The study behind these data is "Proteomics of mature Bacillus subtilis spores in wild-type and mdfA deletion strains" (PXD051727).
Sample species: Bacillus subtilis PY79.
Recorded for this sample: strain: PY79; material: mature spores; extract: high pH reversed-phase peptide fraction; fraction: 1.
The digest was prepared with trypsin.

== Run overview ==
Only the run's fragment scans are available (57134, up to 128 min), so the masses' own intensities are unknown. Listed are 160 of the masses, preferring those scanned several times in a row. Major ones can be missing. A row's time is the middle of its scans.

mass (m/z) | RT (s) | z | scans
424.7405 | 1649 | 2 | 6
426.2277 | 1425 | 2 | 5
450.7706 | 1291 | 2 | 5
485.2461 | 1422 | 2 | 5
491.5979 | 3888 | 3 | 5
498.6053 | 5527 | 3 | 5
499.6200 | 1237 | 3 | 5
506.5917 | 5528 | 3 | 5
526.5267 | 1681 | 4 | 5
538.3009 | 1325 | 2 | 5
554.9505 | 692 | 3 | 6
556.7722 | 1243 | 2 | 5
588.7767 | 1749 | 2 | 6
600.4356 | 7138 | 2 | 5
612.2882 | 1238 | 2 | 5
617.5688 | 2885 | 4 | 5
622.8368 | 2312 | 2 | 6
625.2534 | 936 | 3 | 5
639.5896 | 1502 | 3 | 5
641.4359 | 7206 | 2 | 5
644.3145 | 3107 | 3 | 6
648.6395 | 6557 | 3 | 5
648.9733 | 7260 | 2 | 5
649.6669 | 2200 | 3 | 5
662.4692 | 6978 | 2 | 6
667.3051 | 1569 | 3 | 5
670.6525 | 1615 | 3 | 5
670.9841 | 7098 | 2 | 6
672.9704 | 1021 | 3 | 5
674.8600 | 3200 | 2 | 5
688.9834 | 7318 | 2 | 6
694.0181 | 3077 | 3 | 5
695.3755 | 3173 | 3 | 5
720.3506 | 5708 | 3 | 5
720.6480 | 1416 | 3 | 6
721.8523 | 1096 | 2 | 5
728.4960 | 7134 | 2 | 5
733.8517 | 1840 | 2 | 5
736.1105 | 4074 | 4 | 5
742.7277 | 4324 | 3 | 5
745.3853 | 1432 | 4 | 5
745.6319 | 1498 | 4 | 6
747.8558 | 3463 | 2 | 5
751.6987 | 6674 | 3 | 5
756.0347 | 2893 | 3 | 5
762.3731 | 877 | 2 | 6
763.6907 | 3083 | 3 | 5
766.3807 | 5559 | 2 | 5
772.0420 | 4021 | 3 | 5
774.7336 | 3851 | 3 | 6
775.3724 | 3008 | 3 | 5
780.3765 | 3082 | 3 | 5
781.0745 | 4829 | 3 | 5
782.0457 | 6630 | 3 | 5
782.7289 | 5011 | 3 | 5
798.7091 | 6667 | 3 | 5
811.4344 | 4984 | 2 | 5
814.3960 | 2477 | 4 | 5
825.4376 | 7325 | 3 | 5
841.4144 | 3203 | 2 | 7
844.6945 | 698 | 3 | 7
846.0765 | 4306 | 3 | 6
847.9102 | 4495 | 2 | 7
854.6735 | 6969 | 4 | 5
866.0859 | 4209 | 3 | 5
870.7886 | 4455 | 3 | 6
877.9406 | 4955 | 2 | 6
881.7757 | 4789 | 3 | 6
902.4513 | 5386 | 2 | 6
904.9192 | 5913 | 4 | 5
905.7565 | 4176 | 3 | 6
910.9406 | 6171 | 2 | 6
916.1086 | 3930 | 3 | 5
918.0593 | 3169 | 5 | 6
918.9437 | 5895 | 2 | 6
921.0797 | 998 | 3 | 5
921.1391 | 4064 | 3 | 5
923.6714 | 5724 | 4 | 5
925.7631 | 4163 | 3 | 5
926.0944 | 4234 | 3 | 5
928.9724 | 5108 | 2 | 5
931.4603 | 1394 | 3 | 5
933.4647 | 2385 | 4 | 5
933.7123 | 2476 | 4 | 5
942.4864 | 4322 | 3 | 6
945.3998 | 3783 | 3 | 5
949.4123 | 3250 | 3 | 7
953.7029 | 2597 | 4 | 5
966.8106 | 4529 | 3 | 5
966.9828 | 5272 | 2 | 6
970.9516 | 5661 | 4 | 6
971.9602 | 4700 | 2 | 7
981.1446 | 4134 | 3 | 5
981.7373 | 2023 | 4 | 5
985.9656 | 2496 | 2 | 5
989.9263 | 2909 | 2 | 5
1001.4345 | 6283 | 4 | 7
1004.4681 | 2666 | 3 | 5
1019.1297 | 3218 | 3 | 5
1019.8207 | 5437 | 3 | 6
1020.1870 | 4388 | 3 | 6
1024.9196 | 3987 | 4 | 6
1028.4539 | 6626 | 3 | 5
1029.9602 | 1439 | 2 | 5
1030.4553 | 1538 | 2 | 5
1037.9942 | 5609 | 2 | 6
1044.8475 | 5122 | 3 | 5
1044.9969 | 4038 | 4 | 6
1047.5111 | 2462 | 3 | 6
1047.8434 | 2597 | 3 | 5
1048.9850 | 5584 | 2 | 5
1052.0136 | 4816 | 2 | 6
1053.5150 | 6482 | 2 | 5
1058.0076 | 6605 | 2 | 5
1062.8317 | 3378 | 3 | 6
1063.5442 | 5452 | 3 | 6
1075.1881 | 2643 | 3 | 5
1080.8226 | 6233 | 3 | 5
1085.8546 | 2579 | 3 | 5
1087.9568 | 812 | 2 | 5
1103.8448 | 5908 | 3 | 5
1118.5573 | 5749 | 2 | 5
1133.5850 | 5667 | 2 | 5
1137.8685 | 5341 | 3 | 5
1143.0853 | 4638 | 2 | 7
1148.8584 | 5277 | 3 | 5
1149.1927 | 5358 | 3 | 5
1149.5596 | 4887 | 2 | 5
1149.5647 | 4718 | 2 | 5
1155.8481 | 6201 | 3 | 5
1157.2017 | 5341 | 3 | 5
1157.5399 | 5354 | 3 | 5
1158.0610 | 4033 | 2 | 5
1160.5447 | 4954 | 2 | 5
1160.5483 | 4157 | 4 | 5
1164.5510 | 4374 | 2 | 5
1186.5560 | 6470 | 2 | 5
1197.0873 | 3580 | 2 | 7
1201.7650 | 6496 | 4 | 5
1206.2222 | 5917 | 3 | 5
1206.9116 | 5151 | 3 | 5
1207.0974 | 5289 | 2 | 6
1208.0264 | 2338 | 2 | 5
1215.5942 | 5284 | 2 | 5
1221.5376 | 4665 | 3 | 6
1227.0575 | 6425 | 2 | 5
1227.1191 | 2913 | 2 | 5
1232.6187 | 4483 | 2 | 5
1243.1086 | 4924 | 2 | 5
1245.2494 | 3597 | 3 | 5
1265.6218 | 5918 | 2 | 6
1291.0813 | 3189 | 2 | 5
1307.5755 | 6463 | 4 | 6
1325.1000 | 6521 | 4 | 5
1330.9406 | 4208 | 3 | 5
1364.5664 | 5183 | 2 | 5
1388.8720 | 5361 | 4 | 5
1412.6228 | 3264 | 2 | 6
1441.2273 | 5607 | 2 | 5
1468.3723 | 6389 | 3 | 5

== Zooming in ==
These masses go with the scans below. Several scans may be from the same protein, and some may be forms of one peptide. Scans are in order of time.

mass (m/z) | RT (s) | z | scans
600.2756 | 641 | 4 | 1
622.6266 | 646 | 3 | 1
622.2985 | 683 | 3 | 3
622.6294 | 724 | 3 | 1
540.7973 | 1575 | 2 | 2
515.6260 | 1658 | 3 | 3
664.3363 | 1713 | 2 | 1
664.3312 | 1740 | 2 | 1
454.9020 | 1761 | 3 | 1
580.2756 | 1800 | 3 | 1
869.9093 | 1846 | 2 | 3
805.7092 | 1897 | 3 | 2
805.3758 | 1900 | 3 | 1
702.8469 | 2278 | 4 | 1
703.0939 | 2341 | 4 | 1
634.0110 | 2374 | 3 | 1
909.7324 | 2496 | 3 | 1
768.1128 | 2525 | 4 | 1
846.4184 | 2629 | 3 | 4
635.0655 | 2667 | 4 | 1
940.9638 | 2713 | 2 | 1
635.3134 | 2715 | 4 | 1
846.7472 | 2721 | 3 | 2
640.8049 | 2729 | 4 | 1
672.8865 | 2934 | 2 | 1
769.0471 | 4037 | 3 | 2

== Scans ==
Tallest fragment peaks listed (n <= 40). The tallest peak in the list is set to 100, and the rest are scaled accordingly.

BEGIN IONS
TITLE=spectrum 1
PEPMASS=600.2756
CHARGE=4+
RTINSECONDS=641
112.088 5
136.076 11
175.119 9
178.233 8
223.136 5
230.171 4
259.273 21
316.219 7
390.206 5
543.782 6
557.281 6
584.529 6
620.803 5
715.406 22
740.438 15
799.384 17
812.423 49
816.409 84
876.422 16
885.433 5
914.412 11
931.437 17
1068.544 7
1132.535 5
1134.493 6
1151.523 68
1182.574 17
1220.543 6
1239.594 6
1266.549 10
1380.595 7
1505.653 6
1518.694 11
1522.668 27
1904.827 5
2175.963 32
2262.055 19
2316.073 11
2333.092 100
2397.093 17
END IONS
Assignments:
- immonium R-NH3, 112.09
- immonium Y, 136.08
- y_1, 175.12
- y_3²⁺, 223.14
- intact tag, 230.17
- a_1, 316.22
- y_4-NH3, 557.28
- y_6-NH3, 799.38
- b_5-CH4SO, 812.42
- y_6, 816.41
- b_5, 876.42
- y_7-NH3, 914.41
- y_7, 931.44
- b_8-CH4SO, 1068.54
- b_8, 1132.54
- y_9-NH3, 1134.49
- y_9, 1151.52
- y_10, 1266.55
- y_11, 1380.60
- y_13-NH3, 1505.65
- y_13, 1522.67
Potential peptides:
  (tmt)-NM(ox)NRN(deam)AANN(deam)GYDNQENRR, 70%
  (tmt)-NM(ox)N(deam)RNAANN(deam)GYDNQENRR, 10%
  (tmt)-N(deam)M(ox)NRNAANN(deam)GYDNQENRR, 5%
Source protein: Sporulation cortex protein CoxA (coxA, P94446)

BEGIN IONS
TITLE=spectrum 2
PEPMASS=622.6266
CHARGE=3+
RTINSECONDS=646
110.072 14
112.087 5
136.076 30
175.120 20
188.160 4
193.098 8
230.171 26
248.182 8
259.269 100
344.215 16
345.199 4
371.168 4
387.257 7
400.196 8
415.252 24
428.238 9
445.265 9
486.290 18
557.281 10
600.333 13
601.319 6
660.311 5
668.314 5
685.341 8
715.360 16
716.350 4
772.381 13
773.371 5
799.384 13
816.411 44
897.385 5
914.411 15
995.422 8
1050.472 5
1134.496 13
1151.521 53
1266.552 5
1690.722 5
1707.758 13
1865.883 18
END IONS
Assignments:
- immonium R-NH3, 112.09
- immonium Y, 136.08
- y_1, 175.12
- intact tag, 230.17
- b_1, 344.22
- a_2, 387.26
- y_6-NH3²⁺, 400.20
- b_2, 415.25
- y_3-NH3, 428.24
- y_3, 445.27
- b_3, 486.29
- y_4-NH3, 557.28
- b_4, 600.33
- y_5-NH3, 685.34
- b_5, 715.36
- b_6, 772.38
- y_6-NH3, 799.38
- y_6, 816.41
- y_7-NH3, 914.41
- b_8, 1050.47
- y_9-NH3, 1134.50
- y_9, 1151.52
- y_10, 1266.55
- parent, 1865.88
Potential peptides:
  (tmt)-NAANN(deam)GYDNQENRR, 99%
Source protein: Sporulation cortex protein CoxA (coxA, P94446)

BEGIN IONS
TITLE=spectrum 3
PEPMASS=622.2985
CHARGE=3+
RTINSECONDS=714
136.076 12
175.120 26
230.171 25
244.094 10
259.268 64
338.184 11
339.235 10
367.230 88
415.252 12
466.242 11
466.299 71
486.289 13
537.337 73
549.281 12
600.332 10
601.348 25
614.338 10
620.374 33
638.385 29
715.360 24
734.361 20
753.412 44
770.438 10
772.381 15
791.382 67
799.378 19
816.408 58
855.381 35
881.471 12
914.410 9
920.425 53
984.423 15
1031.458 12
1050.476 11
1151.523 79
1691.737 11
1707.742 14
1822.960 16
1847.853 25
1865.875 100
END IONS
Compared with scan 2, the neutral mass is about 0.98 Da lighter. Recurring here: that scan's b_2, b_3, b_4, y_1, y_6 and y_9.
Assignments:
- immonium Y, 136.08
- y_1, 175.12
- intact tag, 230.17
- b_2, 415.25
- b_3, 486.29
- b_4, 600.33
- y_6-NH3, 799.38
- y_6, 816.41
- y_7-NH3, 914.41
- y_9, 1151.52
Potential peptides:
  (tmt)-NAANNGYDNQENRR, 90%
Source protein: Sporulation cortex protein CoxA (coxA, P94446)

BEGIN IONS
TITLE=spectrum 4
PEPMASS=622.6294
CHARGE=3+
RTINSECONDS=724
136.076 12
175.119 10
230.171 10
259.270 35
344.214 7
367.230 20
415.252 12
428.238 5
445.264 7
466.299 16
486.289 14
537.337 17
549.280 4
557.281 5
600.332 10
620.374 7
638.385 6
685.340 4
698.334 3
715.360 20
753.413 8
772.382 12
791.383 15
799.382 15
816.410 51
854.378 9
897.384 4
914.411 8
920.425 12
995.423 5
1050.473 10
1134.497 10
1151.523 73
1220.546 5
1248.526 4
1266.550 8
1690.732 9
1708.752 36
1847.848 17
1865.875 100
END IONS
Same precursor as scan 2. Recurring here: that scan's b_5, b_6, b_8, y_1, y_3, y_6, y_9 and y_10.
Assignments:
- immonium Y, 136.08
- y_1, 175.12
- intact tag, 230.17
- b_1, 344.21
- b_2, 415.25
- y_3-NH3, 428.24
- y_3, 445.26
- b_3, 486.29
- y_4-NH3, 557.28
- b_4, 600.33
- y_5-NH3, 685.34
- b_5-NH3, 698.33
- b_5, 715.36
- b_6, 772.38
- y_6-NH3, 799.38
- y_6, 816.41
- y_7-NH3, 914.41
- b_8, 1050.47
- y_9-NH3, 1134.50
- y_9, 1151.52
- y_10, 1266.55
- parent, 1865.88
Potential peptides:
  (tmt)-NAANN(deam)GYDNQENRR, 99%
Source protein: Sporulation cortex protein CoxA (coxA, P94446)

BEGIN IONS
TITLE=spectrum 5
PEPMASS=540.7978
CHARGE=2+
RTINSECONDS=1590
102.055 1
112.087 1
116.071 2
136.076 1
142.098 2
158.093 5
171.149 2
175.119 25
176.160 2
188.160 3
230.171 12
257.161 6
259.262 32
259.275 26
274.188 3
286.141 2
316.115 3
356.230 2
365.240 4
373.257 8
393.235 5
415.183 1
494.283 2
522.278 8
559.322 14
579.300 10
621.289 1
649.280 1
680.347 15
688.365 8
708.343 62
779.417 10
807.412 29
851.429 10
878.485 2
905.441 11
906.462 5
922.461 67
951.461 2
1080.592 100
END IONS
Assignments:
- immonium E, 102.06
- immonium R-NH3, 112.09
- immonium Y, 136.08
- y_1-NH3, 158.09
- y_1, 175.12
- intact tag, 230.17
- y_2-NH3, 257.16
- y_2, 274.19
- int. GEV, 286.14
- int. EGE, 316.12
- y_3-NH3, 356.23
- a_1, 365.24
- y_3, 373.26
- b_1, 393.24
- int. EGEV, 415.18
- a_2, 494.28
- b_2, 522.28
- y_5, 559.32
- b_3, 579.30
- a_4, 680.35
- y_6, 688.37
- b_4, 708.34
- a_5, 779.42
- b_5, 807.41
- parent, 1080.59
Potential peptides:
  (tmt)-YEGEVVR, 99%
Source protein: Large ribosomal subunit protein uL6 (rplF, P46898)

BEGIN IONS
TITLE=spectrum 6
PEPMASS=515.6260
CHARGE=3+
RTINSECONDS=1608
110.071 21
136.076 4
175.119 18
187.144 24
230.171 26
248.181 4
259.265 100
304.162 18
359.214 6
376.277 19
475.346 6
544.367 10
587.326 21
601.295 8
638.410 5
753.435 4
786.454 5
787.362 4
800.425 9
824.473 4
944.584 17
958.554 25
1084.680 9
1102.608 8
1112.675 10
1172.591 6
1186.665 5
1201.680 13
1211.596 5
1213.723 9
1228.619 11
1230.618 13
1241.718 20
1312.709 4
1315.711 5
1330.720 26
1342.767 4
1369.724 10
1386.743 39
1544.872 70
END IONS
Assignments:
- y_1, 175.12
- intact tag, 230.17
- y_2, 304.16
- b_1, 359.21
- b_3, 587.33
- y_5, 601.30
- b_4, 944.58
- y_6, 958.55
- a_6, 1084.68
- b_6, 1112.68
- y_8, 1186.67
- a_7, 1213.72
- b_7, 1241.72
- parent, 1544.87
Potential peptides:
  (tmt)-EIDK(tmt)PAEER, 99%
Source protein: Guanine deaminase (guaD, O34598)

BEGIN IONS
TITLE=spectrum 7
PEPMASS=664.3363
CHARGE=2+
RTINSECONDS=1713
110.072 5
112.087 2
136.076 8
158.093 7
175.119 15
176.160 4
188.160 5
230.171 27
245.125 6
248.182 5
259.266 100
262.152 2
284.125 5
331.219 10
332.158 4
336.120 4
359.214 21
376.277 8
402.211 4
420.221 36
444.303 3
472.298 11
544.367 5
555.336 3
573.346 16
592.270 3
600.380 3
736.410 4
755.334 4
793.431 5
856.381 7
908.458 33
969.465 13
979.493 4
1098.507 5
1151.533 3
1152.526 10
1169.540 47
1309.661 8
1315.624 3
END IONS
Assignments:
- immonium R-NH3, 112.09
- immonium Y, 136.08
- y_1-NH3, 158.09
- y_1, 175.12
- intact tag, 230.17
- y_2-NH3, 245.13
- y_2, 262.15
- a_1, 331.22
- y_3-NH3, 332.16
- int. YGD, 336.12
- b_1, 359.21
- y_4-H2O, 402.21
- y_4, 420.22
- a_2, 444.30
- b_2, 472.30
- b_3-H2O, 555.34
- b_3, 573.35
- y_6, 592.27
- b_4, 736.41
- y_7, 755.33
- b_5, 793.43
- y_8, 856.38
- b_6, 908.46
- y_9, 969.47
- b_7, 979.49
Potential peptides:
  (tmt)-ELTYGDASSR, 99%
Source protein: Peroxide operon regulator (perR, P71086)

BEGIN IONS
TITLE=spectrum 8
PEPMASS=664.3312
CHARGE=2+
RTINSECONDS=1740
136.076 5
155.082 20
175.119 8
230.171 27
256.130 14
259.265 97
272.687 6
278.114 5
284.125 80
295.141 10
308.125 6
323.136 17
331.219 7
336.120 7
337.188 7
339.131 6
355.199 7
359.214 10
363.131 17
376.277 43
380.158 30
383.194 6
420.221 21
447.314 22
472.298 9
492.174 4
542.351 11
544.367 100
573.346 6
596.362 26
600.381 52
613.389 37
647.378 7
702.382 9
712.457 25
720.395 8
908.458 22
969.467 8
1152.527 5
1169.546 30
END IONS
Same precursor as scan 7 and at about the same time. Recurring here: scan 7's b_1, b_2, b_3, b_6, y_1, y_4 and y_9.
Assignments:
- immonium Y, 136.08
- y_1, 175.12
- intact tag, 230.17
- a_1, 331.22
- b_1, 359.21
- y_4, 420.22
- b_2, 472.30
- b_3, 573.35
- b_6, 908.46
- y_9, 969.47
Potential peptides:
  (tmt)-ELTYGDASSR, 90%
Source protein: Peroxide operon regulator (perR, P71086)

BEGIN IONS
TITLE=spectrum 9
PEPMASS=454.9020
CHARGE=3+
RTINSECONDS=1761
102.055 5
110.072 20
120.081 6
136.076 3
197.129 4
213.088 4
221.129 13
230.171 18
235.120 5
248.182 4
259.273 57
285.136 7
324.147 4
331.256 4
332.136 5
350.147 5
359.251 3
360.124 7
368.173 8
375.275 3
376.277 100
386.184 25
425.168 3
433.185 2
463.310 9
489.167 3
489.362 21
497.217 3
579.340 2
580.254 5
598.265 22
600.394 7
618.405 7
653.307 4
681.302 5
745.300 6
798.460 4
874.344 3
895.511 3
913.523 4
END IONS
Assignments:
- immonium E, 102.06
- immonium H, 110.07
- immonium F, 120.08
- int. PD, 213.09
- a_2, 221.13
- intact tag, 230.17
- int. HP, 235.12
- int. FH, 285.14
- int. HPD, 350.15
- y_1-NH3, 359.25
- int. PDM(ox), 360.12
- b_3-H2O, 368.17
- y_1, 376.28
- b_3, 386.18
- int. PDM(ox)E, 489.17
- y_2, 489.36
- int. FHPD, 497.22
- b_5-H2O, 580.25
- b_5, 598.27
- y_3-H2O, 600.39
- y_3, 618.41
- b_6-CH4SO, 681.30
- b_6, 745.30
- b_7, 874.34
- y_6-CH4SO, 913.52
Potential peptides:
  TFHPDM(ox)EIK(tmt), 99%
Source protein: Large ribosomal subunit protein uL6 (rplF, P46898)

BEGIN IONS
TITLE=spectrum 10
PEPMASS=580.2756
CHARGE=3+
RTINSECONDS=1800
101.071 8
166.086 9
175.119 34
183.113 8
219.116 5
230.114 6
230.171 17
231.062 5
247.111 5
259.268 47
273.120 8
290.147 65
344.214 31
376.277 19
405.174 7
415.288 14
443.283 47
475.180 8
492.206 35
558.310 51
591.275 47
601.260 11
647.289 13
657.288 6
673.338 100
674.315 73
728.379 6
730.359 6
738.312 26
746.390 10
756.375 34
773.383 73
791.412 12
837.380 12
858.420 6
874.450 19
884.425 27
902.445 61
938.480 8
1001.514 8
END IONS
Assignments:
- immonium Q, 101.07
- y_1, 175.12
- int. VM(ox)-CO, 219.12
- int. TQ, 230.11
- intact tag, 230.17
- int. N(deam)D, 231.06
- int. VM(ox), 247.11
- y_2-NH3, 273.12
- y_2, 290.15
- b_1, 344.21
- y_3, 405.17
- a_2, 415.29
- b_2, 443.28
- y_4-NH3, 475.18
- y_4, 492.21
- b_3, 558.31
- y_5, 591.28
- b_4, 673.34
- y_6-CH4SO, 674.32
- y_6, 738.31
- b_5-H2O, 756.38
- y_7-CH4SO, 773.38
- y_7, 837.38
- a_6, 874.45
- b_6, 902.45
- b_7, 1001.51
Potential peptides:
  (tmt)-NVN(deam)DTQVM(ox)VSDDR, 99%
Source protein: Sporulation cortex protein CoxA (coxA, P94446)

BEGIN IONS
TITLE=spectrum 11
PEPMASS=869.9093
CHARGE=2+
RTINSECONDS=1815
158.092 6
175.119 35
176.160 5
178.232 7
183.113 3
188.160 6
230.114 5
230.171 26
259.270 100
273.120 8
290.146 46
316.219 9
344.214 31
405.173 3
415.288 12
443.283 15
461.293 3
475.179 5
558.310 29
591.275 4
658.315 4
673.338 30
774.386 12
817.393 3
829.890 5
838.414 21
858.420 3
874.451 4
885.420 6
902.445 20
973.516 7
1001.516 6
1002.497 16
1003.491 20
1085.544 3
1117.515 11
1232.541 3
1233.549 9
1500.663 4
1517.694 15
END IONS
The same neutral mass as scan 10, in a different charge state and at about the same time. Shared peaks include that scan's b_3, b_4, b_6, b_7, y_1, y_2, y_3 and y_5.
Assignments:
- y_1-NH3, 158.09
- y_1, 175.12
- int. TQ, 230.11
- intact tag, 230.17
- y_2-NH3, 273.12
- y_2, 290.15
- a_1, 316.22
- b_1, 344.21
- y_3, 405.17
- a_2, 415.29
- b_2, 443.28
- y_4-NH3, 475.18
- b_3, 558.31
- y_5, 591.28
- b_4, 673.34
- b_5, 774.39
- a_6, 874.45
- b_6-NH3, 885.42
- b_6, 902.45
- a_7, 973.52
- b_7, 1001.52
- y_10-CH4SO, 1117.52
- y_11-CH4SO, 1232.54
Potential peptides:
  (tmt)-NVN(deam)DTQVM(ox)VSDDR, 99%
Source protein: Sporulation cortex protein CoxA (coxA, P94446)

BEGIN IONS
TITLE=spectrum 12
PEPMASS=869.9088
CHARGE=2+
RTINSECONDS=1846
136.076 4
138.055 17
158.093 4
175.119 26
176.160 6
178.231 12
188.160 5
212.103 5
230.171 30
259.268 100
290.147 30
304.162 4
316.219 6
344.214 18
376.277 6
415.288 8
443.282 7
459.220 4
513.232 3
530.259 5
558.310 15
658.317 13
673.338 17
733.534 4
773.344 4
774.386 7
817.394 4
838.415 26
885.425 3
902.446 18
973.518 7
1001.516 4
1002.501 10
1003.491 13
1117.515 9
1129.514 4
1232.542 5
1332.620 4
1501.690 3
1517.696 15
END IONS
The same precursor as scan 11. Shared peaks include that scan's b_2, b_3, b_4, b_5, b_6, b_7, y_1 and y_2.
Assignments:
- y_1-NH3, 158.09
- y_1, 175.12
- intact tag, 230.17
- y_2, 290.15
- a_1, 316.22
- b_1, 344.21
- a_2, 415.29
- b_2, 443.28
- b_3, 558.31
- b_4, 673.34
- b_5, 774.39
- b_6-NH3, 885.43
- b_6, 902.45
- a_7, 973.52
- b_7, 1001.52
- y_10-CH4SO, 1117.52
- y_11-CH4SO, 1232.54
Potential peptides:
  (tmt)-NVN(deam)DTQVM(ox)VSDDR, 99%
Source protein: Sporulation cortex protein CoxA (coxA, P94446)

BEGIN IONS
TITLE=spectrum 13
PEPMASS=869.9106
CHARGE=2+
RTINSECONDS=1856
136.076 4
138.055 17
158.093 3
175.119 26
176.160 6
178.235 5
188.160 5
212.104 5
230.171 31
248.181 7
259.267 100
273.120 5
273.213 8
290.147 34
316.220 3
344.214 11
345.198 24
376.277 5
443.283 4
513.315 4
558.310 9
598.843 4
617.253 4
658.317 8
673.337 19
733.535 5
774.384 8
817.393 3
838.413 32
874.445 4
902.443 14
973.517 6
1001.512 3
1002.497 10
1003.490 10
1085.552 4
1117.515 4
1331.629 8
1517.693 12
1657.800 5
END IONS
The same neutral mass as scan 10, in a different charge state. Shared peaks include scan 10's b_1, b_2, b_3, b_4, b_6, b_7, y_1 and y_2.
Assignments:
- y_1-NH3, 158.09
- y_1, 175.12
- intact tag, 230.17
- y_2-NH3, 273.12
- y_2, 290.15
- a_1, 316.22
- b_1, 344.21
- b_2, 443.28
- b_3, 558.31
- b_4, 673.34
- b_5, 774.38
- a_6, 874.45
- b_6, 902.44
- a_7, 973.52
- b_7, 1001.51
- y_10-CH4SO, 1117.52
Potential peptides:
  (tmt)-NVN(deam)DTQVM(ox)VSDDR, 95%
  (tmt)-N(deam)VNDTQVM(ox)VSDDR, 5%
Source protein: Sporulation cortex protein CoxA (coxA, P94446)

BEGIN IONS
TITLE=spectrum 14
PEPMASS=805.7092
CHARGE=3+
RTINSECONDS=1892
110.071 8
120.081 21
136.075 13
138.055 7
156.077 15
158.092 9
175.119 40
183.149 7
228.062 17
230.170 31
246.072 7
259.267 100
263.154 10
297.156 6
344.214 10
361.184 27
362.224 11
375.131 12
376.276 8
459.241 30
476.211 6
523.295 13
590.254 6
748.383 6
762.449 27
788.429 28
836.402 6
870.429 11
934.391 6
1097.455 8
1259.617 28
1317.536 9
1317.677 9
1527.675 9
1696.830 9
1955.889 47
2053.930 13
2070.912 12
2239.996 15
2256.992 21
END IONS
Assignments:
- immonium Y, 136.08
- y_1-NH3, 158.09
- y_1, 175.12
- intact tag, 230.17
- y_3, 361.18
- b_2, 459.24
- y_4, 476.21
- y_5, 590.25
- b_6-NH3, 870.43
- y_8, 934.39
- y_9, 1097.46
- y_11, 1317.54
- b_10, 1317.68
- y_13, 1527.68
- y_17, 1955.89
- b_16, 2053.93
- b_18, 2240.00
Potential peptides:
  (tmt)-N(deam)NGNTRPIGYYTNENDADR picked at isotope +1, 80%
  (tmt)-NN(deam)GN(deam)TRPIGYYTNENDADR, 10%
Source protein: Sporulation cortex protein CoxA (coxA, P94446)

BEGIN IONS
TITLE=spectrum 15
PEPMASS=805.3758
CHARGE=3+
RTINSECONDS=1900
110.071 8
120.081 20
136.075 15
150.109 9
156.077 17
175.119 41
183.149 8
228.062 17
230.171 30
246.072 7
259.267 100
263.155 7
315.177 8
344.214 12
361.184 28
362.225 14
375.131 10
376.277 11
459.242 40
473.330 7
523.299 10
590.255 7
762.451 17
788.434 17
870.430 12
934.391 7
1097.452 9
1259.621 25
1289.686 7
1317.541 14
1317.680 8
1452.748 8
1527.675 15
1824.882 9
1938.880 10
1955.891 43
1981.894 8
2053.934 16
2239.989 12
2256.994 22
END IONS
Assignments:
- immonium Y, 136.08
- y_1, 175.12
- intact tag, 230.17
- b_1, 344.21
- y_3, 361.18
- b_2, 459.24
- y_5, 590.26
- b_6-NH3, 870.43
- y_8, 934.39
- y_9, 1097.45
- a_10, 1289.69
- y_11, 1317.54
- b_10, 1317.68
- y_13, 1527.68
- b_14, 1824.88
- y_17, 1955.89
- b_16, 2053.93
Potential peptides:
  (tmt)-NN(deam)GNTRPIGYYTNENDADR, 99%
Source protein: Sporulation cortex protein CoxA (coxA, P94446)

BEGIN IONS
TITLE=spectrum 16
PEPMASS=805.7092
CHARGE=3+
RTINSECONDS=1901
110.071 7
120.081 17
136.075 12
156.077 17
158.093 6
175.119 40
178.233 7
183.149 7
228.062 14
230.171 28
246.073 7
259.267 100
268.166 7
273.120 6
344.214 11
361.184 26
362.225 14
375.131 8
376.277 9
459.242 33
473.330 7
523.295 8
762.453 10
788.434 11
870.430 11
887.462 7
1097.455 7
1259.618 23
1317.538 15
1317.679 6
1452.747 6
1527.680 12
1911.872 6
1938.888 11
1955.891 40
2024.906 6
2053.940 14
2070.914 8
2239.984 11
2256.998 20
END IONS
Assignments:
- immonium Y, 136.08
- y_1-NH3, 158.09
- y_1, 175.12
- intact tag, 230.17
- int. PIG, 268.17
- y_2-NH3, 273.12
- y_3, 361.18
- b_2, 459.24
- b_6-NH3, 870.43
- b_6, 887.46
- y_9, 1097.46
- y_11, 1317.54
- b_10, 1317.68
- y_13, 1527.68
- y_17, 1955.89
- b_16, 2053.94
Potential peptides:
  (tmt)-N(deam)NGNTRPIGYYTNENDADR picked at isotope +1, 60%
  (tmt)-NNGN(deam)TRPIGYYTNENDADR picked at isotope +1, 20%
Source protein: Sporulation cortex protein CoxA (coxA, P94446), if the peptide is right

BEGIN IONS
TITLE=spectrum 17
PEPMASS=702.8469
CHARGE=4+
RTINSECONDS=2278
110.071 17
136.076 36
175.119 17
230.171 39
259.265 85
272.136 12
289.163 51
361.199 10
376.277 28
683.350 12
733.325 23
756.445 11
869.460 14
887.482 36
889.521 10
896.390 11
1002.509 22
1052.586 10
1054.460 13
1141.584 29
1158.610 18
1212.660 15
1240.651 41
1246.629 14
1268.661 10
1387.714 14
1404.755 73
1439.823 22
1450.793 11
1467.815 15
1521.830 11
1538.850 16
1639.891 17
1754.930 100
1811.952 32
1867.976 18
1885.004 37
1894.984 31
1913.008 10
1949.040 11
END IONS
Assignments:
- immonium Y, 136.08
- y_1, 175.12
- intact tag, 230.17
- y_2-NH3, 272.14
- y_2, 289.16
- y_6, 733.33
- b_6, 887.48
- y_7, 896.39
- b_7, 1002.51
- y_9, 1054.46
- b_8-NH3, 1141.58
- b_8, 1158.61
- b_9-NH3, 1240.65
- a_11, 1439.82
- b_11-NH3, 1450.79
- b_11, 1467.82
- b_12-NH3, 1521.83
- b_12, 1538.85
- b_13, 1639.89
- b_14, 1754.93
- b_15, 1811.95
- a_16, 1885.00
- b_16-H2O, 1894.98
- b_16, 1913.01
Potential peptides:
  (tmt)-DRVTADDRVPLATDGTYNNTN(deam)NR, 95%
Source protein: Sporulation cortex protein CoxA (coxA, P94446)

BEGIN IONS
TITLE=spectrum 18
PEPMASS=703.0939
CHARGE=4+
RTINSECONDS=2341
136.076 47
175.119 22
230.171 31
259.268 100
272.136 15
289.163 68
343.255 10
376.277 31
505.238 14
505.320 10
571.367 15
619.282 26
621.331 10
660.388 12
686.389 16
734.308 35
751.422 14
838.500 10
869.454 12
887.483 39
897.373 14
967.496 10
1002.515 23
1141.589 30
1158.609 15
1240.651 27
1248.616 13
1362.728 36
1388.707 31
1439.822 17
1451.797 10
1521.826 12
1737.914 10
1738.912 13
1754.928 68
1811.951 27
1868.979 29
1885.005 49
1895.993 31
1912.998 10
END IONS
Compared with scan 17, this peptide measures about 0.99 Da heavier. Shared peaks include scan 17's b_6, b_7, b_8, b_14, b_15, b_16, y_1 and y_2. Shifted by that mass: scan 17's y_6 to 734.31, y_7 to 897.37.
Assignments:
- immonium Y, 136.08
- y_1, 175.12
- intact tag, 230.17
- y_2-NH3, 272.14
- y_2, 289.16
- y_4, 505.24
- y_5, 619.28
- y_6, 734.31
- b_6, 887.48
- y_7, 897.37
- b_7, 1002.52
- b_8-NH3, 1141.59
- b_8, 1158.61
- b_9-NH3, 1240.65
- b_12-NH3, 1521.83
- b_14-NH3, 1737.91
- b_14-NH3+i, 1738.91
- b_14, 1754.93
- b_15, 1811.95
- a_16, 1885.01
- b_16, 1913.00
Potential peptides:
  (tmt)-DRVTADDRVPLATDGTYN(deam)NTN(deam)NR, 90%
  (tmt)-DRVTADDRVPLATDGTYNN(deam)TN(deam)NR, 10%
Source protein: Sporulation cortex protein CoxA (coxA, P94446)

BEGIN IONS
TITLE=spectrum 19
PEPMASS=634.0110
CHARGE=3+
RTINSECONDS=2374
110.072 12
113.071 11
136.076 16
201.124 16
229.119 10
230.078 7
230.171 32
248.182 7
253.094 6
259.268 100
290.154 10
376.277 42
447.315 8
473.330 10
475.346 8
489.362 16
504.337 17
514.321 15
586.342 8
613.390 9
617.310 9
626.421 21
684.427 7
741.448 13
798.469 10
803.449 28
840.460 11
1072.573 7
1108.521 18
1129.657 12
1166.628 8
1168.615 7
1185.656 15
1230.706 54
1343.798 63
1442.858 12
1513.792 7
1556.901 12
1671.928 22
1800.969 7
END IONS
Assignments:
- a_2, 201.12
- b_2, 229.12
- int. DN, 230.08
- intact tag, 230.17
- y_1, 376.28
- y_2, 504.34
- y_5, 803.45
- y_8, 1129.66
- y_9, 1230.71
- y_10, 1343.80
- y_11, 1442.86
- y_12, 1556.90
- y_13, 1671.93
- y_14, 1800.97
Potential peptides:
  VEDNVLTVARPSDQK(tmt), 90%
Source protein: Large ribosomal subunit protein uL6 (rplF, P46898)

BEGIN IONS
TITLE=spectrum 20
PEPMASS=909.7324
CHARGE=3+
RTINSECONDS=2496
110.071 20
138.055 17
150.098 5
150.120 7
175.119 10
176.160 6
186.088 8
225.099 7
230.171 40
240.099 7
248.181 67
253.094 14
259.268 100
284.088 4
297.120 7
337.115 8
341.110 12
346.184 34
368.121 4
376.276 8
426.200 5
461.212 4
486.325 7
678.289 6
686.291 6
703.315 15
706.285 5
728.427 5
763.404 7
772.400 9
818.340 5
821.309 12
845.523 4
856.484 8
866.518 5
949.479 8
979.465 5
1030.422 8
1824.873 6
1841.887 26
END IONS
Assignments:
- immonium H, 110.07
- y_1, 175.12
- intact tag, 230.17
- y_3, 346.18
- y_4, 461.21
- y_6-NH3, 686.29
- y_6, 703.32
- y_7, 818.34
Potential peptides:
  (tmt)-QGDGIDHDGPVSELMEDQNDGNR, 60%
Source protein: Sporulation cortex protein CoxA (coxA, P94446), if the peptide is right

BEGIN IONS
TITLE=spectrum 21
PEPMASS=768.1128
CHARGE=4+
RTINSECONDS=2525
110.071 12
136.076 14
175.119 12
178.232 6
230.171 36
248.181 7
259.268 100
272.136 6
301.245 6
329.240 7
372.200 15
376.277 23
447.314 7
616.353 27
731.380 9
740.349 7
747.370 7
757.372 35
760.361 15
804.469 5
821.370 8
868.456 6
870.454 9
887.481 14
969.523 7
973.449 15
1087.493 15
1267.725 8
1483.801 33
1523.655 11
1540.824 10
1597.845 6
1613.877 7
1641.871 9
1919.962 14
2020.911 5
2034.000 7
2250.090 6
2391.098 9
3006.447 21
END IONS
Assignments:
- immonium Y, 136.08
- y_1, 175.12
- intact tag, 230.17
- y_2-NH3, 272.14
- a_1, 301.25
- b_1, 329.24
- y_3-CH4SO, 372.20
- b_4, 616.35
- b_5, 731.38
- y_6-CH4SO, 757.37
- y_6, 821.37
- b_6-NH3, 870.45
- b_6, 887.48
- b_7-NH3, 969.52
- y_8-CH4SO, 973.45
- y_9-CH4SO, 1087.49
- b_10, 1267.73
- b_12, 1483.80
- b_13, 1540.82
- a_14, 1613.88
- b_14, 1641.87
Potential peptides:
  (tmt)-VTADDRVPLATDGTYNNTN(deam)NRN(deam)M(ox)NR, 15%
  (tmt)-VTADDRVPLATDGTYNNTN(deam)N(deam)RNM(ox)NR, 10%
  (tmt)-VTADDRVPLATDGTYN(deam)NTNNRN(deam)M(ox)NR, 10%
  (tmt)-VTADDRVPLATDGTYNN(deam)TNNRN(deam)M(ox)NR, 10%
Source protein: Sporulation cortex protein CoxA (coxA, P94446), if the peptide is right

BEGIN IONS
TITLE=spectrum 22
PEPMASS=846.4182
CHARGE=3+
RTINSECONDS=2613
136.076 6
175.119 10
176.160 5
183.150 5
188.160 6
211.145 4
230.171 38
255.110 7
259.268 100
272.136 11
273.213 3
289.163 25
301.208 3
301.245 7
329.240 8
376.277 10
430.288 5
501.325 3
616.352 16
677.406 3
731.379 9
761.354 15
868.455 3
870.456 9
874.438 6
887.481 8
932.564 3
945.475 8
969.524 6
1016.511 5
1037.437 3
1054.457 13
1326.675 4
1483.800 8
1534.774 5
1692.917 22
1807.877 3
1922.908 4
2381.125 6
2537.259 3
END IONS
Relative to scan 17, the neutral mass is about 271.13 Da lighter. The peaks in common include scan 17's y_1, y_2 and y_9. Shifted by that mass: that scan's b_6 to 616.35 (b_4 here), b_7 to 731.38 (b_5 here), b_8 to 887.48 (b_6 here), b_14 to 1483.80 (b_12 here).
Assignments:
- immonium Y, 136.08
- y_1, 175.12
- intact tag, 230.17
- y_2-NH3, 272.14
- y_2, 289.16
- a_1, 301.25
- b_1, 329.24
- b_2, 430.29
- b_3, 501.33
- b_4, 616.35
- b_5, 731.38
- b_6-NH3, 870.46
- b_6, 887.48
- b_7-NH3, 969.52
- y_9-NH3, 1037.44
- y_9, 1054.46
- b_12, 1483.80
- parent, 2537.26
Potential peptides:
  (tmt)-VTADDRVPLATDGTYNNTN(deam)NR, 75%
  (tmt)-VTADDRVPLATDGTYN(deam)NTNNR, 5%
  (tmt)-VTADDRVPLATDGTYNN(deam)TNNR, 5%
Source protein: Sporulation cortex protein CoxA (coxA, P94446)

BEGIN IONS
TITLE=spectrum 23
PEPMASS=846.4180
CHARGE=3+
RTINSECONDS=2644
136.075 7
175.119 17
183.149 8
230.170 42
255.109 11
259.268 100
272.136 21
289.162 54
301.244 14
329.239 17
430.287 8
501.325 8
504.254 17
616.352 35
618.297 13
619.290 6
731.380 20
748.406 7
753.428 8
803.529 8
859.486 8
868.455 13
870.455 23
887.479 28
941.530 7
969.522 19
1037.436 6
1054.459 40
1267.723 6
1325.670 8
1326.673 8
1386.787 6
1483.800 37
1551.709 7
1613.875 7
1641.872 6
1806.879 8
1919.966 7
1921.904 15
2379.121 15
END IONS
Against scan 17, this peptide measures about 271.13 Da lighter. Shared peaks include that scan's y_1, y_2 and y_9. Moved by the same mass: scan 17's b_6 to 616.35 (b_4 here), b_7 to 731.38 (b_5 here), b_8 to 887.48 (b_6 here), b_12 to 1267.72 (b_10 here), b_14 to 1483.80 (b_12 here).
Assignments:
- immonium Y, 136.08
- y_1, 175.12
- intact tag, 230.17
- y_2-NH3, 272.14
- y_2, 289.16
- a_1, 301.24
- b_1, 329.24
- b_2, 430.29
- b_3, 501.33
- y_4, 504.25
- b_4, 616.35
- y_5, 618.30
- b_5, 731.38
- a_6, 859.49
- b_6-NH3, 870.46
- b_6, 887.48
- b_7-NH3, 969.52
- y_9-NH3, 1037.44
- y_9, 1054.46
- b_10, 1267.72
- b_12, 1483.80
- y_14, 1551.71
- a_14, 1613.88
- b_14, 1641.87
- y_16, 1806.88
- b_16, 1919.97
- y_17, 1921.90
Potential peptides:
  (tmt)-VTADDRVPLATDGTYN(deam)NTNNR, 85%
  (tmt)-VTADDRVPLATDGTYNN(deam)TNNR, 10%
Source protein: Sporulation cortex protein CoxA (coxA, P94446)

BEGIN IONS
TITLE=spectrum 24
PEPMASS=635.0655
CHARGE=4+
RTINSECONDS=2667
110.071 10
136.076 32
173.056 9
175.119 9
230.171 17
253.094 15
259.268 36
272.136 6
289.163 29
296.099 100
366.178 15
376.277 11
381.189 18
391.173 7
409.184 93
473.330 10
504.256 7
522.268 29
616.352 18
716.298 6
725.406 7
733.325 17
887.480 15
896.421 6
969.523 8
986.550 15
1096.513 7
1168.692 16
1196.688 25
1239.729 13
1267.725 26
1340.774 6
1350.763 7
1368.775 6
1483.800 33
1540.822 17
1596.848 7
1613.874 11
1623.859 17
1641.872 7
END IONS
Same neutral mass as scan 23, in a different charge state and at about the same time. A modification may sit on another residue here, which would move the fragments between the two sites. Shared peaks include that scan's b_4, b_6, b_10, b_12, b_14, y_1, y_2 and y_4.
Assignments:
- immonium Y, 136.08
- int. DG, 173.06
- y_1, 175.12
- intact tag, 230.17
- y_2-NH3, 272.14
- y_2, 289.16
- a_3, 473.33
- y_4, 504.26
- b_4, 616.35
- y_6-NH3, 716.30
- y_6, 733.33
- b_6, 887.48
- b_7-NH3, 969.52
- b_7, 986.55
- a_9, 1168.69
- b_9, 1196.69
- a_10, 1239.73
- b_10, 1267.73
- a_11, 1340.77
- b_11-H2O, 1350.76
- b_11, 1368.78
- b_12, 1483.80
- b_13, 1540.82
- a_14, 1613.87
- b_14-H2O, 1623.86
- b_14, 1641.87
Potential peptides:
  (tmt)-VTADDRVPLATDGTYNN(deam)TNNR, 60%
  (tmt)-VTADDRVPLATDGTYNNTN(deam)NR, 15%
  (tmt)-VTADDRVPLATDGTYN(deam)NTNNR, 15%
Source protein: Sporulation cortex protein CoxA (coxA, P94446)

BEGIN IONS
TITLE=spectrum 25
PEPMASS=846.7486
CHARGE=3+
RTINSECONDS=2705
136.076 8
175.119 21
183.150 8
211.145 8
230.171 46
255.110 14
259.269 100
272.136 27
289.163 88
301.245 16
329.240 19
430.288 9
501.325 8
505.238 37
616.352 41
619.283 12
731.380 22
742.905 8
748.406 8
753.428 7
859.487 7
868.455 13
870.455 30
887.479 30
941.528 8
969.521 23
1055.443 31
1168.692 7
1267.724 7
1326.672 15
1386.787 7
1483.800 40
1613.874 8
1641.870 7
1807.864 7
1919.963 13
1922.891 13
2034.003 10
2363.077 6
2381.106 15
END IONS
Relative to scan 23, this peptide measures about 0.99 Da heavier. Shared peaks include scan 23's b_5, b_6, b_10, b_12, b_14, b_16, y_1 and y_2. Moved by the same mass: scan 23's y_4 to 505.24, y_5 to 619.28, y_9 to 1055.44, y_16 to 1807.86, y_17 to 1922.89.
Assignments:
- immonium Y, 136.08
- y_1, 175.12
- int. PL-CO, 183.15
- int. PL, 211.15
- intact tag, 230.17
- y_2-NH3, 272.14
- y_2, 289.16
- a_1, 301.25
- b_1, 329.24
- b_2, 430.29
- b_3, 501.33
- y_4, 505.24
- b_4, 616.35
- y_5, 619.28
- b_5, 731.38
- a_6, 859.49
- b_6-NH3, 870.46
- b_6, 887.48
- b_7-NH3, 969.52
- y_9, 1055.44
- b_10, 1267.72
- b_12, 1483.80
- a_14, 1613.87
- b_14, 1641.87
- y_16, 1807.86
- b_16, 1919.96
- y_17, 1922.89
- b_17, 2034.00
Potential peptides:
  (tmt)-VTADDRVPLATDGTYN(deam)NTN(deam)NR, 50%
  (tmt)-VTADDRVPLATDGTYNN(deam)TN(deam)NR, 45%
Source protein: Sporulation cortex protein CoxA (coxA, P94446)

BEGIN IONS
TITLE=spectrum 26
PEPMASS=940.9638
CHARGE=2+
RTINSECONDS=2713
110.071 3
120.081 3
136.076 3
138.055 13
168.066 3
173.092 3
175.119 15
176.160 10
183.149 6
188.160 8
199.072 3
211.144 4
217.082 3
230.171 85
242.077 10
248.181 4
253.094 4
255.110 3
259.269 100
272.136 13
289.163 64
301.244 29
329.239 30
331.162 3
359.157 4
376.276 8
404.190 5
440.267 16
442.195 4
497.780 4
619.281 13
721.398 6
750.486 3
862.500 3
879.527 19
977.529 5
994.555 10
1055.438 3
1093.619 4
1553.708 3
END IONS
Against scan 23, this peptide measures about 656.32 Da lighter. Shared peaks include that scan's b_1, y_1 and y_2.
Assignments:
- immonium Y, 136.08
- y_1, 175.12
- intact tag, 230.17
- y_2-NH3, 272.14
- y_2, 289.16
- a_1, 301.24
- b_1, 329.24
- y_3, 404.19
- y_5, 619.28
- y_9, 1055.44
Potential peptides:
  (tmt)-VPLATDGTYN(deam)NTN(deam)NR, 75%
Source protein: Sporulation cortex protein CoxA (coxA, P94446), if the peptide is right

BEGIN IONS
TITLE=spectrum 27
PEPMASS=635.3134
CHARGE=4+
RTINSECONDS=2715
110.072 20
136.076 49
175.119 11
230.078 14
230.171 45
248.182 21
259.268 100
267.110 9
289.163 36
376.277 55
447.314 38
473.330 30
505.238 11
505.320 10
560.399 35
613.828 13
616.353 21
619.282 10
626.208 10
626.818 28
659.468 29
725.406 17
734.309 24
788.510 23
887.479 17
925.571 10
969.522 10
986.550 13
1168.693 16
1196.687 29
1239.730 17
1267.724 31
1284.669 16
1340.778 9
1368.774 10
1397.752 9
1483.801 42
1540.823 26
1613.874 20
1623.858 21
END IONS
Against scan 23, the neutral mass is about 0.99 Da heavier. The peaks in common include that scan's b_4, b_6, b_10, b_12, y_1 and y_2. Shifted by that mass: that scan's y_4 to 505.24, y_5 to 619.28.
Assignments:
- immonium Y, 136.08
- y_1, 175.12
- int. N(deam)N, 230.08
- intact tag, 230.17
- y_2, 289.16
- a_3, 473.33
- y_4, 505.24
- b_4, 616.35
- y_5, 619.28
- y_6, 734.31
- b_6, 887.48
- b_7-NH3, 969.52
- b_7, 986.55
- a_9, 1168.69
- b_9, 1196.69
- a_10, 1239.73
- b_10, 1267.72
- a_11, 1340.78
- b_11, 1368.77
- b_12, 1483.80
- b_13, 1540.82
- b_14-H2O, 1623.86
Potential peptides:
  (tmt)-VTADDRVPLATDGTYN(deam)NTN(deam)NR, 85%
  (tmt)-VTADDRVPLATDGTYNN(deam)TN(deam)NR, 10%
Source protein: Sporulation cortex protein CoxA (coxA, P94446)

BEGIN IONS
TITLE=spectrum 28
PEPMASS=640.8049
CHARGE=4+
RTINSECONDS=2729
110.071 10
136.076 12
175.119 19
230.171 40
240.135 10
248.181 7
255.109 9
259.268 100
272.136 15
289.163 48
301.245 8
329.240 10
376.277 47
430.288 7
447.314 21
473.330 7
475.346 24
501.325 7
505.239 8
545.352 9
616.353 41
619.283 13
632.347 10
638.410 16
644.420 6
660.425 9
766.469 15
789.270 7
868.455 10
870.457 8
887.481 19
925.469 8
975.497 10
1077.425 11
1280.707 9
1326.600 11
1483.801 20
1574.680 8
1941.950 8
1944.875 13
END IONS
Assignments: none made
Potential peptides: unidentified

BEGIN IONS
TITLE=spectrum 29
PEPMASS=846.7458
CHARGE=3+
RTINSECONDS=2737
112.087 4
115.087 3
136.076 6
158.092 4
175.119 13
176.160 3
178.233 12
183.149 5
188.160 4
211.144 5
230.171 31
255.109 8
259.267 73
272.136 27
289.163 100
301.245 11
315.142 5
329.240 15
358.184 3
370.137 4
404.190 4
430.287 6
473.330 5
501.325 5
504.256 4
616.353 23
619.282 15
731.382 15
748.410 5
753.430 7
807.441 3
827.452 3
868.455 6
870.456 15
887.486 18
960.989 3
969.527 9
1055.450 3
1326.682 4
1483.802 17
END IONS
The same neutral mass as scan 27, in a different charge state and at about the same time. Recurring here: that scan's b_4, b_6, b_12, y_1, y_2 and y_5.
Assignments:
- immonium R-NH3, 112.09
- immonium Y, 136.08
- y_1-NH3, 158.09
- y_1, 175.12
- int. PL-CO, 183.15
- int. PL, 211.14
- intact tag, 230.17
- y_2-NH3, 272.14
- y_2, 289.16
- a_1, 301.25
- b_1, 329.24
- y_3, 404.19
- b_2, 430.29
- a_3, 473.33
- b_3, 501.33
- b_4, 616.35
- y_5, 619.28
- b_5, 731.38
- b_6-NH3, 870.46
- b_6, 887.49
- b_7-NH3, 969.53
- y_9, 1055.45
- b_12, 1483.80
Potential peptides:
  (tmt)-VTADDRVPLATDGTYN(deam)NTN(deam)NR, 95%
Source protein: Sporulation cortex protein CoxA (coxA, P94446)

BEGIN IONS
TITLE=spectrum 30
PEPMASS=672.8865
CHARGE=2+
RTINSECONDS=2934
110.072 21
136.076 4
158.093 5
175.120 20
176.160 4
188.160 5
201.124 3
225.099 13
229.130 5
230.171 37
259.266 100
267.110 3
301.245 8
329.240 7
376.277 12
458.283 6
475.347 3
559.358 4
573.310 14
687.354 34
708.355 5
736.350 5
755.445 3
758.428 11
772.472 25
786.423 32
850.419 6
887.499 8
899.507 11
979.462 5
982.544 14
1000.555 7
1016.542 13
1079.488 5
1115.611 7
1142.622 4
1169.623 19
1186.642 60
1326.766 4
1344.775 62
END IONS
Assignments:
- y_1-NH3, 158.09
- y_1, 175.12
- y_2-NH3, 229.13
- intact tag, 230.17
- a_1, 301.25
- b_1, 329.24
- b_2, 458.28
- y_5, 559.36
- b_3, 573.31
- b_4, 687.35
- y_7-NH3, 755.45
- a_5, 758.43
- y_7, 772.47
- b_5, 786.42
- y_8, 887.50
- b_6, 899.51
- b_7-H2O, 982.54
- b_7, 1000.56
- y_9, 1016.54
- parent, 1344.78
Potential peptides:
  (tmt)-VEDNVLTVAR, 99%
Source protein: Large ribosomal subunit protein uL6 (rplF, P46898)

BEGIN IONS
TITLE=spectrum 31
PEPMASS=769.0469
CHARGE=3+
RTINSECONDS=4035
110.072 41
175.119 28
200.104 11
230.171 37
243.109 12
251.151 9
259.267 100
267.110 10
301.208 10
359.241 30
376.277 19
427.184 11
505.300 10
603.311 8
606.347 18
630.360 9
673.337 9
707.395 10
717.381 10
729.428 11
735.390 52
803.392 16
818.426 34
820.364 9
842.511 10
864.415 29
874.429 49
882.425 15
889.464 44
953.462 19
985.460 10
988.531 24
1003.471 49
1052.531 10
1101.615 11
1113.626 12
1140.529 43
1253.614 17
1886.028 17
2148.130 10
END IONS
Assignments:
- immonium H, 110.07
- y_1, 175.12
- intact tag, 230.17
- int. LH, 251.15
- int. HE, 267.11
- b_1, 301.21
- y_3, 359.24
- b_3, 505.30
- y_5, 603.31
- b_4, 606.35
- a_5, 707.40
- b_5-H2O, 717.38
- b_5, 735.39
- y_7, 803.39
- b_6-CH4SO, 818.43
- b_6-H2O, 864.42
- y_8, 874.43
- b_6, 882.43
- b_7-CH4SO, 889.46
- b_7, 953.46
- y_9-H2O, 985.46
- b_8-CH4SO, 988.53
- y_9, 1003.47
- b_8, 1052.53
- b_9-CH4SO, 1101.62
- y_10, 1140.53
- y_11, 1253.61
Potential peptides:
  (tmt)-AFGTEM(ox)AVLHEAAEEDLAR, 99%
Source protein: Uncharacterized protein YqxK (yqxK, P38423)

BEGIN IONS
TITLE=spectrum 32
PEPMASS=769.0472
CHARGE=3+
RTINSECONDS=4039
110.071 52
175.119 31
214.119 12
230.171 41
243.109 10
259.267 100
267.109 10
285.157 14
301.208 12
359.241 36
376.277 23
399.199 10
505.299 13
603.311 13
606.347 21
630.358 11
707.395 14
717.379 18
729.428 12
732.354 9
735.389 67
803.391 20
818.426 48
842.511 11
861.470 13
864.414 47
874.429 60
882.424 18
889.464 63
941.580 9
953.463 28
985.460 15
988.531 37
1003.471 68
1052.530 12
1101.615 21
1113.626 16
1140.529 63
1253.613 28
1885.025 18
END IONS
The same precursor as scan 31 and at about the same time. Recurring here: that scan's y_1, y_3, y_5, y_7, y_8, y_9, y_10 and y_11.
Assignments:
- immonium H, 110.07
- y_1, 175.12
- intact tag, 230.17
- int. HE, 267.11
- b_1, 301.21
- y_3, 359.24
- b_3, 505.30
- y_5, 603.31
- b_4, 606.35
- a_5, 707.40
- b_5-H2O, 717.38
- y_6, 732.35
- b_5, 735.39
- y_7, 803.39
- b_6-CH4SO, 818.43
- b_6-H2O, 864.41
- y_8, 874.43
- b_6, 882.42
- b_7-CH4SO, 889.46
- b_7, 953.46
- y_9-H2O, 985.46
- b_8-CH4SO, 988.53
- y_9, 1003.47
- b_8, 1052.53
- b_9-CH4SO, 1101.62
- y_10, 1140.53
- y_11, 1253.61
Potential peptides:
  (tmt)-AFGTEM(ox)AVLHEAAEEDLAR, 99%
Source protein: Uncharacterized protein YqxK (yqxK, P38423)

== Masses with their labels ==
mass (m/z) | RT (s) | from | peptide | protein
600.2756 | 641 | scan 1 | (tmt)-NM(ox)NRN(deam)AANN(deam)GYDNQENRR (site uncertain) | coxA
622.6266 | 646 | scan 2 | (tmt)-NAANN(deam)GYDNQENRR | coxA
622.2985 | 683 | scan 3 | (tmt)-NAANNGYDNQENRR | coxA
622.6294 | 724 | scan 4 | (tmt)-NAANN(deam)GYDNQENRR | coxA
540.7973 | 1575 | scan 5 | (tmt)-YEGEVVR | rplF
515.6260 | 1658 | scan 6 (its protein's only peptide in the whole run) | (tmt)-EIDK(tmt)PAEER | guaD (rests on one peptide)
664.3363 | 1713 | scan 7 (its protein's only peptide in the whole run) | (tmt)-ELTYGDASSR | perR (rests on one peptide)
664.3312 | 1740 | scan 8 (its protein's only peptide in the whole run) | (tmt)-ELTYGDASSR | perR (rests on one peptide)
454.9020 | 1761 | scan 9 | TFHPDM(ox)EIK(tmt) | rplF
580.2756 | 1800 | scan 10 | (tmt)-NVN(deam)DTQVM(ox)VSDDR | coxA
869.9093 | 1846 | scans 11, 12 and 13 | (tmt)-NVN(deam)DTQVM(ox)VSDDR | coxA
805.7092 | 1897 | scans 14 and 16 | (tmt)-N(deam)NGNTRPIGYYTNENDADR picked at isotope +1 (modification uncertain) | coxA
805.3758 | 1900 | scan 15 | (tmt)-NN(deam)GNTRPIGYYTNENDADR | coxA
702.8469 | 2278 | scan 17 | (tmt)-DRVTADDRVPLATDGTYNNTN(deam)NR | coxA
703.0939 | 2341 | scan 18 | (tmt)-DRVTADDRVPLATDGTYN(deam)NTN(deam)NR (site uncertain) | coxA
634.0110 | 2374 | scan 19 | VEDNVLTVARPSDQK(tmt) | rplF
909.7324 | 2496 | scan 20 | (tmt)-QGDGIDHDGPVSELMEDQNDGNR (uncertain) | coxA, if the peptide is right
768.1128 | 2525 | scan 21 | (tmt)-VTADDRVPLATDGTYNNTN(deam)NRN(deam)M(ox)NR (only a guess) | coxA, if the peptide is right
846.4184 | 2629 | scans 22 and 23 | (tmt)-VTADDRVPLATDGTYN(deam)NTNNR (site uncertain) | coxA
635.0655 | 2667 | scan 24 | (tmt)-VTADDRVPLATDGTYNN(deam)TNNR (site uncertain) | coxA
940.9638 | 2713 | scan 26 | (tmt)-VPLATDGTYN(deam)NTN(deam)NR (uncertain) | coxA, if the peptide is right
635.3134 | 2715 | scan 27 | (tmt)-VTADDRVPLATDGTYN(deam)NTN(deam)NR (site uncertain) | coxA
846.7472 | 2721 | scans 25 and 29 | (tmt)-VTADDRVPLATDGTYN(deam)NTN(deam)NR | coxA
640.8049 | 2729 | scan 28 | unassigned | -
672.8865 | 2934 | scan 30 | (tmt)-VEDNVLTVAR | rplF
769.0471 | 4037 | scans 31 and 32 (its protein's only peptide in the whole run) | (tmt)-AFGTEM(ox)AVLHEAAEEDLAR | yqxK (rests on one peptide)

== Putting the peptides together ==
- Scans 1, 2, 3, 4, 10, 11, 12, 13, 14, 15, 17, 18, 22, 23, 24, 25, 27 and 29: 6 peptides of Sporulation cortex protein CoxA (coxA, P94446). These scans cover residues 32-50, 82-122 and 136-148 of its 198 residues. Scans 16, 20, 21 and 26 may belong here too.
- Scans 5, 9, 19 and 30: 4 peptides of Large ribosomal subunit protein uL6 (rplF, P46898). These scans cover residues 37-60 and 165-171 of its 179 residues.